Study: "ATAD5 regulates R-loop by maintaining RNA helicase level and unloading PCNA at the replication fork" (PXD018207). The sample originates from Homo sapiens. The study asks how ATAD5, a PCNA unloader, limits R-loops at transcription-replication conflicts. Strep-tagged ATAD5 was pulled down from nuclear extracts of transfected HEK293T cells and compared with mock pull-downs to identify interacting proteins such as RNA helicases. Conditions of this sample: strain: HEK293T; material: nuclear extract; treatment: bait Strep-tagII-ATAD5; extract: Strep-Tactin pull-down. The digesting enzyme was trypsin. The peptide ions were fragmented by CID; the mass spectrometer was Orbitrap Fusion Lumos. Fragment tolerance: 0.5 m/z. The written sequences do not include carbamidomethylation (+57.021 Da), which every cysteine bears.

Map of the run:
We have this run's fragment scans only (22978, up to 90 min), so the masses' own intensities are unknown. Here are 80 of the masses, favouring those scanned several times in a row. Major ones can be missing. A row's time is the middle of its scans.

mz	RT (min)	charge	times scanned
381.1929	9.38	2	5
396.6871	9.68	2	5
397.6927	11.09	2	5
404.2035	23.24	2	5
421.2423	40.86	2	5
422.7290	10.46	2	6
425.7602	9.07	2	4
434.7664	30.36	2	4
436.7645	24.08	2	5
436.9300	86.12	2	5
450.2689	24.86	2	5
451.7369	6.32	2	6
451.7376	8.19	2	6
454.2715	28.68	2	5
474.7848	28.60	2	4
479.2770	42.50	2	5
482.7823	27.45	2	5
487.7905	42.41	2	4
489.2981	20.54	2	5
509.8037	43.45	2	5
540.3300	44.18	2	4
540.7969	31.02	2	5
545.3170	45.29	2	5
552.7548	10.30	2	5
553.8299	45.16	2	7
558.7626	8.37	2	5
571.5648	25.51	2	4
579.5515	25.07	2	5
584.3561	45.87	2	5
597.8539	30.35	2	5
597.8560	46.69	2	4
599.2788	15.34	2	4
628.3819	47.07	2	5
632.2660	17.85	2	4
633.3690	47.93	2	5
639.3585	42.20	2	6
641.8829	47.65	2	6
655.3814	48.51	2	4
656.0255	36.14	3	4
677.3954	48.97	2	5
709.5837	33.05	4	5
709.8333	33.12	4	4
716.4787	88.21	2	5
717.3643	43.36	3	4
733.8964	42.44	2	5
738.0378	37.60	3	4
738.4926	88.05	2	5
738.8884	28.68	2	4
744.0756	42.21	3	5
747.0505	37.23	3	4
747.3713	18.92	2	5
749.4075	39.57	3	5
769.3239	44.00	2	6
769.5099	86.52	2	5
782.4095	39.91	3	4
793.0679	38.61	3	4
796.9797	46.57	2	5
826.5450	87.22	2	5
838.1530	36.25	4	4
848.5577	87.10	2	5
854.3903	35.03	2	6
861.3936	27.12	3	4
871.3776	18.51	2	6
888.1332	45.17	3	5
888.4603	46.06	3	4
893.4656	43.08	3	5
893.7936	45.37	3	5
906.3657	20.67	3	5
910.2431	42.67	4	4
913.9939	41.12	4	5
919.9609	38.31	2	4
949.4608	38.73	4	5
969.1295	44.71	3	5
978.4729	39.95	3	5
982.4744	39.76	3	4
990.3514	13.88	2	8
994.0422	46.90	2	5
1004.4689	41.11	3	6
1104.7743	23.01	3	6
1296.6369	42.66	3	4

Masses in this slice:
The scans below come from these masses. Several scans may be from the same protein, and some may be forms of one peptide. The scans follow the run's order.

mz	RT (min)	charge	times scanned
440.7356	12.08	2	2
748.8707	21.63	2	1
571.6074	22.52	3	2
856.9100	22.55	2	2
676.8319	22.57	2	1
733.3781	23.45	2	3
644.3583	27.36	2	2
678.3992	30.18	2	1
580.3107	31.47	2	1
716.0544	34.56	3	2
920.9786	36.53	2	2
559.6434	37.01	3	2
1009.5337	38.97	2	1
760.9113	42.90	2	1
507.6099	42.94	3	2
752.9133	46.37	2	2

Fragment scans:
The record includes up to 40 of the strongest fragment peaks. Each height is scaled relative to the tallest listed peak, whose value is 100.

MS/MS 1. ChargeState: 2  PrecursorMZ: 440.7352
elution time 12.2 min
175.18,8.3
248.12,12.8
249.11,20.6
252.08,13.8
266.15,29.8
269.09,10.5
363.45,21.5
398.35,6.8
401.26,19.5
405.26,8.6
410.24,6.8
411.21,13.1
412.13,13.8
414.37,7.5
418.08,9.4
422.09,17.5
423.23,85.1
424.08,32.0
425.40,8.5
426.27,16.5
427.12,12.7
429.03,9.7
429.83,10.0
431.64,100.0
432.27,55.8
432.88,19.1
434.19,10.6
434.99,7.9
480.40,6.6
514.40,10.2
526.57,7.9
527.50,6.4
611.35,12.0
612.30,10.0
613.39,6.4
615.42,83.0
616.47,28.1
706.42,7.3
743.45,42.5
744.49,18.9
Best match: HQTLPER
Estimated confidence: very strong, 99%
Could also be: -
Peak annotations:
- 175.18: y1
- 401.26: y3
- 514.40: y4
- 615.42: y5
- 743.45: y6
- 266.15: b2
- 480.40: b4
- 706.42: b6
- 248.12: b2-H2O
- 249.11: b2-NH3
- 431.64: prec-H2O^2+
- 616.47: y5 isotope
- 744.49: y6 isotope

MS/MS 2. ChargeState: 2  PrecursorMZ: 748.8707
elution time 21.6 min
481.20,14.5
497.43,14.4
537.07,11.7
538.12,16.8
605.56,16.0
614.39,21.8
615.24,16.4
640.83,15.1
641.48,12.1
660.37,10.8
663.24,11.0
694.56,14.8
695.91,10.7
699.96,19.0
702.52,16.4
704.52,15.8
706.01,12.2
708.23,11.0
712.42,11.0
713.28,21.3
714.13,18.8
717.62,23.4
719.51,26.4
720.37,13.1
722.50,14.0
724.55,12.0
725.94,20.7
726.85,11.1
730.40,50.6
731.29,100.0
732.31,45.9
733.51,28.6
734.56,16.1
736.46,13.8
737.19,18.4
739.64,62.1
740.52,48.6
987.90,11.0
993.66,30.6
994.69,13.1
Best match: SEATDGGFTSQIRK
Estimated confidence: strong, 90%
Could also be: -
Peak annotations:
- 993.66: y9
- 497.43: y9^2+
- 605.56: y11^2+
- 640.83: y12^2+
- 614.39: y5-NH3
- 739.64: prec-H2O^2+
- 994.69: y9 isotope

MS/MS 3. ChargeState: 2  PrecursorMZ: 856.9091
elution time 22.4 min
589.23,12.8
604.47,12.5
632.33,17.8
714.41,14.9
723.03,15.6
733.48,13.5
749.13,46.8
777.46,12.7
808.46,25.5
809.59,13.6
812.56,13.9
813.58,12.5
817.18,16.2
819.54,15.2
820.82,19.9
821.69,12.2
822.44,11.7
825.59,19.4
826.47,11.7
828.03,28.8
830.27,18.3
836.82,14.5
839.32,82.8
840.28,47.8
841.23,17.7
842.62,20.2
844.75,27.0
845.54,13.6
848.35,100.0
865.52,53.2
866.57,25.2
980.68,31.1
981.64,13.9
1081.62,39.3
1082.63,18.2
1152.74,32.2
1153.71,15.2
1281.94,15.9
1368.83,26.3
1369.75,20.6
Best match: SEKSEATDGGFTSQIR
Estimated confidence: very strong, 99%
Could also be: -
Peak annotations:
- 604.47: y5
- 808.46: y7
- 865.52: y8
- 980.68: y9
- 1081.62: y10
- 1152.74: y11
- 1281.94: y12
- 1368.83: y13
- 749.13: y14^2+
- 632.33: b6
- 733.48: b7
- 809.59: y7 isotope
- 866.57: y8 isotope
- 981.64: y9 isotope
- 1082.63: y10 isotope
- 1153.71: y11 isotope
- 1369.75: y13 isotope

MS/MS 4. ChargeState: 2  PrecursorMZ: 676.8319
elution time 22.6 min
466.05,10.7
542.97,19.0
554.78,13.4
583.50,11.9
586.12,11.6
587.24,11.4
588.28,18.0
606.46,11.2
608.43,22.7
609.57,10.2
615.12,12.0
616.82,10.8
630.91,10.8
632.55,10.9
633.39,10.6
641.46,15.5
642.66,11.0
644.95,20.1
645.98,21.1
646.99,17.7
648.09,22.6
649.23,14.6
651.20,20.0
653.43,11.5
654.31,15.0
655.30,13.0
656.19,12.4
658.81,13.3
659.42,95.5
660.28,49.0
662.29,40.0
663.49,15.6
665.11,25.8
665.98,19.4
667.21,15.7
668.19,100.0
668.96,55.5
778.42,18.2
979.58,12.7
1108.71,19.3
Best match: IMENSGIQM(ox)VSK
Estimated confidence: strong, 90%
Could also be: -
Peak annotations:
- 608.43: y5
- 778.42: y7
- 979.58: y9
- 1108.71: y10
- 632.55: b6
- 668.19: prec-H2O^2+
- 609.57: y5 isotope

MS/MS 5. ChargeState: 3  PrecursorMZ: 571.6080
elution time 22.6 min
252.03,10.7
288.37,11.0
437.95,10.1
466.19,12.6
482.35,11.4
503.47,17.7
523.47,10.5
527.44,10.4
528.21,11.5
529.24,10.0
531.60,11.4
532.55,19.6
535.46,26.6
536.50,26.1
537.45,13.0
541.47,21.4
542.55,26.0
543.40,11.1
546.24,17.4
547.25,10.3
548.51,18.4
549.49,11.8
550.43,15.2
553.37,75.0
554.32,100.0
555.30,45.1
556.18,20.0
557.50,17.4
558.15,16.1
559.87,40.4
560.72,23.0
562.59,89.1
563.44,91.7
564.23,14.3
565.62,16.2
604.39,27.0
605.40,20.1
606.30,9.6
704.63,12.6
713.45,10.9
Best match: SEKSEATDGGFTSQIR
Estimated confidence: strong, 90%
Could also be: -
Peak annotations:
- 288.37: y2
- 503.47: y4
- 604.39: y5
- 541.47: y10^2+
- 713.45: b14^2+

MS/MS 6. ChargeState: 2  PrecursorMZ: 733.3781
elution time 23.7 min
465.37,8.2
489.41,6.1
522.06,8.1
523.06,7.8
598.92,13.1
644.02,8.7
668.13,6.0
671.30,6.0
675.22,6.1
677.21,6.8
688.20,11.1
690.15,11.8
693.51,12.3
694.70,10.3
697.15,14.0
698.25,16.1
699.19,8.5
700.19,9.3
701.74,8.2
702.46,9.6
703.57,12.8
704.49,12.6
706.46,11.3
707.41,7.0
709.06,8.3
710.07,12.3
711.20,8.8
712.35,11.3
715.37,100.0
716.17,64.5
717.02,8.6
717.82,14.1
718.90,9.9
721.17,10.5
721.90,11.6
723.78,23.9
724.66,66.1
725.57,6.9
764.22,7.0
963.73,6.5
Best match: unknown

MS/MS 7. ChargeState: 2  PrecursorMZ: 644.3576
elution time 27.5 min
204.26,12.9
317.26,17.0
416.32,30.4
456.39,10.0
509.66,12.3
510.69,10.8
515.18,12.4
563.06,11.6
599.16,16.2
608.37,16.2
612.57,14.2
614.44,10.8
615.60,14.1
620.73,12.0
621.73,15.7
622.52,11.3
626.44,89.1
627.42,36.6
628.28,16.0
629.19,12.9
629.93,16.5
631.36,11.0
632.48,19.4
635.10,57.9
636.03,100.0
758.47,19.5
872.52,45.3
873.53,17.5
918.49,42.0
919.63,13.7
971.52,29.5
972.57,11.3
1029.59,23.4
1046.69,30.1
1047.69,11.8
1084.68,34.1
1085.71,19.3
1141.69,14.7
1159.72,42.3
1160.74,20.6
Best match: KLQCLNDVLGK
Estimated confidence: very strong, 99%
Could also be: -
Peak annotations:
- 204.26: y2
- 317.26: y3
- 416.32: y4
- 758.47: y7
- 918.49: y8
- 1046.69: y9
- 1159.72: y10
- 872.52: b7
- 971.52: b8
- 1084.68: b9
- 1141.69: b10
- 1029.59: y9-NH3
- 635.10: prec-H2O^2+
- 873.53: b7 isotope
- 919.63: y8 isotope
- 972.57: b8 isotope
- 1047.69: y9 isotope
- 1085.71: b9 isotope
- 1160.74: y10 isotope

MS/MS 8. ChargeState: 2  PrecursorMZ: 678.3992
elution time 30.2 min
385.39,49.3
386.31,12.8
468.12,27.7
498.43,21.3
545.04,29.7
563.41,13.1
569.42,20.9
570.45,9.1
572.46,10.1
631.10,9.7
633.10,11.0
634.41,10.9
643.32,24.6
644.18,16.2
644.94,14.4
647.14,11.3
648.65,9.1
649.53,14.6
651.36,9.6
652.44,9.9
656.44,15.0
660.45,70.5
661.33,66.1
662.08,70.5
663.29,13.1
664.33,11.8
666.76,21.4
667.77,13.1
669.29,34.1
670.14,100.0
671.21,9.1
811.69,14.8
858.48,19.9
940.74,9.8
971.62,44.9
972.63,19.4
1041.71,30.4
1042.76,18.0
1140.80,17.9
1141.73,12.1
Best match: SKVTEEIAIPLR
Estimated confidence: very strong, 99%
Could also be: -
Peak annotations:
- 385.39: y3
- 498.43: y4
- 569.42: y5
- 811.69: y7
- 940.74: y8
- 1041.71: y9
- 1140.80: y10
- 858.48: b8
- 971.62: b9
- 656.44: b6-H2O
- 669.29: prec-H2O^2+
- 386.31: y3 isotope
- 570.45: y5 isotope
- 972.63: b9 isotope
- 1042.76: y9 isotope
- 1141.73: y10 isotope

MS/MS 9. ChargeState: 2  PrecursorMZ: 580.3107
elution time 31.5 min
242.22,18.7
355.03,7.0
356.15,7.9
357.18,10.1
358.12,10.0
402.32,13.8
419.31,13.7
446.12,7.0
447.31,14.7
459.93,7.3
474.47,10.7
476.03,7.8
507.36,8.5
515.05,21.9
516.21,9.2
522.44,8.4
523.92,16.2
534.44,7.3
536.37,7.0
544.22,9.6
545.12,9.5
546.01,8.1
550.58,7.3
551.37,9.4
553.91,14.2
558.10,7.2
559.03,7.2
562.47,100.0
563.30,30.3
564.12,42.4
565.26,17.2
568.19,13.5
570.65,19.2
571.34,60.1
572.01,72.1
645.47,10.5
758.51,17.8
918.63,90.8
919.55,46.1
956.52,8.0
Relative to scan 7, the neutral mass is about 128.09 Da lighter. Recurring here: that scan's y7 and y8. Shifted by that mass: that scan's b9 to 956.52 (b8 here).
Best match: LQCLNDVLGK
Estimated confidence: very strong, 99%
Could also be: -
Peak annotations:
- 645.47: y6
- 758.51: y7
- 918.63: y8
- 459.93: y8^2+
- 523.92: y9^2+
- 242.22: b2
- 402.32: b3
- 956.52: b8
- 571.34: prec-H2O^2+
- 919.55: y8 isotope

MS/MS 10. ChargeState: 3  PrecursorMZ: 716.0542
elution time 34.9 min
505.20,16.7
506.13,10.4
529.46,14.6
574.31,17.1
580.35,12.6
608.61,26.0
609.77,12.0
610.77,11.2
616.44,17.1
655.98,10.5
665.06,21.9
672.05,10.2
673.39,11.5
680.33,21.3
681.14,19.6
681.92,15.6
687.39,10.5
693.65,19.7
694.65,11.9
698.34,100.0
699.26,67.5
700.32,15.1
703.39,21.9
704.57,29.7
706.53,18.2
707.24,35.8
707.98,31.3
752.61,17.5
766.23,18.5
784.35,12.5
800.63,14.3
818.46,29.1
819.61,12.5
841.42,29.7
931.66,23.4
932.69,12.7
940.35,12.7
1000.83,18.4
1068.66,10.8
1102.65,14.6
Best match: KLSETEDSVIIIDSSPTALK
Estimated confidence: strong, 90%
Could also be: -
Peak annotations:
- 529.46: y5
- 616.44: y6
- 703.39: y7
- 818.46: y8
- 931.66: y9
- 1102.65: b10
- 608.61: b11^2+
- 665.06: b12^2+
- 766.23: b14^2+
- 655.98: b12-H2O^2+
- 1000.83: b19^2+ or y19-H2O^2+
- 819.61: y8 isotope
- 932.69: y9 isotope

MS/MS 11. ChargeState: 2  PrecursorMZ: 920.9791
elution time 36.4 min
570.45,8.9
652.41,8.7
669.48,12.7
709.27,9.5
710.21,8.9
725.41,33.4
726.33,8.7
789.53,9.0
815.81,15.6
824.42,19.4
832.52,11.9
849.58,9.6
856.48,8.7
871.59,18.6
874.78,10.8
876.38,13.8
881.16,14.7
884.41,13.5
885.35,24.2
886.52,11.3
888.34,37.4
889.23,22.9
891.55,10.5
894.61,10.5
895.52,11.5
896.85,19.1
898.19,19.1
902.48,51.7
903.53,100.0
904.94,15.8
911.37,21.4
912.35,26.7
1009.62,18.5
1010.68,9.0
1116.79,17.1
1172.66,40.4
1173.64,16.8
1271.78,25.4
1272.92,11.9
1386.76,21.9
Best match: KAAALDVYNAVSTSFQR
Estimated confidence: very strong, 99%
Could also be: -
Peak annotations:
- 725.41: y6
- 824.42: y7
- 895.52: y8
- 1009.62: y9
- 1172.66: y10
- 1271.78: y11
- 1386.76: y12
- 570.45: b6
- 669.48: b7
- 832.52: b8
- 1116.79: b11
- 652.41: b7-NH3
- 912.35: prec-H2O^2+
- 726.33: y6 isotope
- 1010.68: y9 isotope
- 1173.64: y10 isotope
- 1272.92: y11 isotope

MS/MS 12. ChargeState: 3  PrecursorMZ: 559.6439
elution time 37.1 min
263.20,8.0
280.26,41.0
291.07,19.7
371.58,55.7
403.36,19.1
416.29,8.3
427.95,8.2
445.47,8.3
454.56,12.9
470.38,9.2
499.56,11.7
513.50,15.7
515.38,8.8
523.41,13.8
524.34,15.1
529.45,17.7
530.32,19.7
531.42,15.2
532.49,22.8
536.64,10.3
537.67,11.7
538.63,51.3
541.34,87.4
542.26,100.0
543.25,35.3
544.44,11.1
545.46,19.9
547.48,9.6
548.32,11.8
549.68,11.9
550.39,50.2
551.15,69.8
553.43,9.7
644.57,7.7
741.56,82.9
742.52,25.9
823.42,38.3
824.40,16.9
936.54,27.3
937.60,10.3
Best match: RDFLM(ox)SGLPDLLKR
Estimated confidence: very strong, 99%
Could also be: -
Peak annotations:
- 416.29: y3
- 529.45: y4
- 644.57: y5
- 741.56: y6
- 371.58: y6^2+
- 427.95: y7^2+
- 532.49: b4
- 823.42: b7
- 936.54: b8
- 515.38: b4-NH3
- 403.36: b7-H2O^2+
- 742.52: y6 isotope
- 824.40: b7 isotope
- 937.60: b8 isotope

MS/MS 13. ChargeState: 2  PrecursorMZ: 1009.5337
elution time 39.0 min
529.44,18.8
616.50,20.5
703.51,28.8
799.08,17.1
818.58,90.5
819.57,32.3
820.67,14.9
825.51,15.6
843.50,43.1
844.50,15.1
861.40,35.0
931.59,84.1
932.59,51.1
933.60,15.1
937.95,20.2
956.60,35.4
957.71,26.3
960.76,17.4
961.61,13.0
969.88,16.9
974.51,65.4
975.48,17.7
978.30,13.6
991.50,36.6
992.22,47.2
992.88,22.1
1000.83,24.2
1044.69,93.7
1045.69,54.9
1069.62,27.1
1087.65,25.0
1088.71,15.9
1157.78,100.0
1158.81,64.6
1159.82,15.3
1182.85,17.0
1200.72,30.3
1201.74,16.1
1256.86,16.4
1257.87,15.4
Compared with scan 10, the neutral mass is about 128.09 Da lighter. Shared peaks include scan 10's y5, y6, y7, y8 and y9. Moved by the same mass: that scan's b10 to 974.51 (b9 here).
Best match: LSETEDSVIIIDSSPTALK
Estimated confidence: very strong, 99%
Could also be: -
Peak annotations:
- 529.44: y5
- 616.50: y6
- 703.51: y7
- 818.58: y8
- 931.59: y9
- 1044.69: y10
- 1157.78: y11
- 1256.86: y12
- 861.40: b8
- 974.51: b9
- 1087.65: b10
- 1200.72: b11
- 843.50: b8-H2O
- 1069.62: b10-H2O
- 1000.83: prec-H2O^2+
- 819.57: y8 isotope
- 844.50: b8-H2O isotope
- 932.59: y9 isotope
- 975.48: b9 isotope
- 1045.69: y10 isotope
- 1088.71: b10 isotope
- 1158.81: y11 isotope
- 1201.74: b11 isotope
- 1257.87: y12 isotope

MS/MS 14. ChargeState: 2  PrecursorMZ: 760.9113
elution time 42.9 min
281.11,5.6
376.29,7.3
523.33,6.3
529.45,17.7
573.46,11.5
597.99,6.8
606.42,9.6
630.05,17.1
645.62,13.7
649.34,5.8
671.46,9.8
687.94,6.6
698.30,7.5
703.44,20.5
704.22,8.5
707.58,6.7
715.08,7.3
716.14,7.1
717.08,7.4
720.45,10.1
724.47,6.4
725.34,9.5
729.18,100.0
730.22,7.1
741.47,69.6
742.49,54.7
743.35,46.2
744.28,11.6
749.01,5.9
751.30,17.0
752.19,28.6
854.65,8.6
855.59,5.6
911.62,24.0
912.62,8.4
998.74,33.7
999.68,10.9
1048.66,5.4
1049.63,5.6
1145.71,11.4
Against scan 12, the neutral mass is about 156.10 Da lighter. Shared peaks include scan 12's y4 and y6. Moved by the same mass: scan 12's b4 to 376.29 (b3 here).
Best match: DFLM(ox)SGLPDLLKR
Estimated confidence: very strong, 99%
Could also be: -
Peak annotations:
- 529.45: y4
- 741.47: y6
- 854.65: y7
- 911.62: y8
- 998.74: y9
- 1145.71: y10
- 573.46: y10^2+
- 630.05: y11^2+
- 703.44: y12^2+
- 376.29: b3
- 523.33: b4
- 724.47: y6-NH3
- 649.34: b6-H2O
- 752.19: prec-H2O^2+
- 855.59: y7 isotope
- 912.62: y8 isotope
- 999.68: y9 isotope

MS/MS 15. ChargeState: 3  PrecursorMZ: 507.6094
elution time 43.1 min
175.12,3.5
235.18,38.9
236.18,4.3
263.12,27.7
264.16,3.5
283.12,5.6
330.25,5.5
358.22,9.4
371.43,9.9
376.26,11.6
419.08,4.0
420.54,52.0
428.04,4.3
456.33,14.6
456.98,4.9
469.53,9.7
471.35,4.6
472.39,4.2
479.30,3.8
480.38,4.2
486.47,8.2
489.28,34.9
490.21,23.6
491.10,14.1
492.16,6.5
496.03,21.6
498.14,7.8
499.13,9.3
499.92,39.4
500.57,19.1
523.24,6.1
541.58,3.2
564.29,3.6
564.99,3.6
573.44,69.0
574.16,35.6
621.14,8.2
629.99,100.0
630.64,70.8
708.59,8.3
The same neutral mass as scan 14, in a different charge state and at about the same time. The peaks in common include that scan's b3, b4, y10^2+ and y11^2+.
Best match: DFLM(ox)SGLPDLLKR
Estimated confidence: very strong, 99%
Could also be: -
Peak annotations:
- 175.12: y1
- 371.43: y6^2+
- 428.04: y7^2+
- 456.33: y8^2+
- 499.92: y9^2+
- 573.44: y10^2+
- 629.99: y11^2+
- 420.54: y11^3+
- 469.53: y12^3+
- 263.12: b2
- 376.26: b3
- 523.24: b4
- 358.22: b3-H2O
- 235.18: a2

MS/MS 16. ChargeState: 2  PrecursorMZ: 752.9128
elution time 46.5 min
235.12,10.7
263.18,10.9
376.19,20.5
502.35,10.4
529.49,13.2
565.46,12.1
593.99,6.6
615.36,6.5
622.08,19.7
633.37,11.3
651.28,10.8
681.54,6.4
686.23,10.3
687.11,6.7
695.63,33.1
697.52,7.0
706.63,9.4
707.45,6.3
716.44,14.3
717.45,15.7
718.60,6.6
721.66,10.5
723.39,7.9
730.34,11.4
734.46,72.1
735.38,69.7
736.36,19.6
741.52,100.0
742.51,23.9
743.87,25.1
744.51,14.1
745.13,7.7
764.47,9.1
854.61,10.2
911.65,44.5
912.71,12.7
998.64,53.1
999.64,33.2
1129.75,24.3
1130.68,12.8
Against scan 15, the neutral mass is about 16.00 Da lighter. Recurring here: scan 15's b2 and b3. Shifted by that mass, divided by the ion's charge: scan 15's y10^2+ to 565.46, y11^2+ to 622.08.
Best match: DFLMSGLPDLLKR
Estimated confidence: very strong, 99%
Could also be: -
Peak annotations:
- 529.49: y4
- 741.52: y6
- 854.61: y7
- 911.65: y8
- 998.64: y9
- 1129.75: y10
- 565.46: y10^2+
- 622.08: y11^2+
- 695.63: y12^2+
- 263.18: b2
- 376.19: b3
- 651.28: b6
- 764.47: b7
- 723.39: y6-H2O
- 633.37: b6-H2O
- 235.12: a2
- 743.87: prec-H2O^2+
- 742.51: y6 isotope
- 912.71: y8 isotope
- 999.64: y9 isotope
- 1130.68: y10 isotope

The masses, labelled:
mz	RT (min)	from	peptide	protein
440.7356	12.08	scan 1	HQTLPER	ATAD5
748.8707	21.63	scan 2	SEATDGGFTSQIRK	ATAD5
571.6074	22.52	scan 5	SEKSEATDGGFTSQIR	ATAD5
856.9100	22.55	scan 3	SEKSEATDGGFTSQIR	ATAD5
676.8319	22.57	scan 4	IMENSGIQM(ox)VSK	ATAD5
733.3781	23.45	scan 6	not assigned	-
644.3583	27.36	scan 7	KLQCLNDVLGK	ATAD5
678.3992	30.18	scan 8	SKVTEEIAIPLR	ATAD5
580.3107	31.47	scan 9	LQCLNDVLGK	ATAD5
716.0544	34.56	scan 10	KLSETEDSVIIIDSSPTALK	ATAD5
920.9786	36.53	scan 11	KAAALDVYNAVSTSFQR	ATAD5
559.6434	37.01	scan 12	RDFLM(ox)SGLPDLLKR	ATAD5
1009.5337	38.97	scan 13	LSETEDSVIIIDSSPTALK	ATAD5
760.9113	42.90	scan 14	DFLM(ox)SGLPDLLKR	ATAD5
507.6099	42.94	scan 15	DFLM(ox)SGLPDLLKR	ATAD5
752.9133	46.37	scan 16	DFLMSGLPDLLKR	ATAD5

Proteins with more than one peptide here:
- Scans 1, 2, 3, 4, 5, 7, 8, 9, 10, 11, 12, 13, 14, 15 and 16: 12 peptides of ATPase family AAA domain-containing protein 5 (ATAD5, Q96QE3). These scans cover residues 446-457, 676-692, 718-729, 734-740, 742-761, 769-779, 835-848 and 853-869 of its 1844 residues.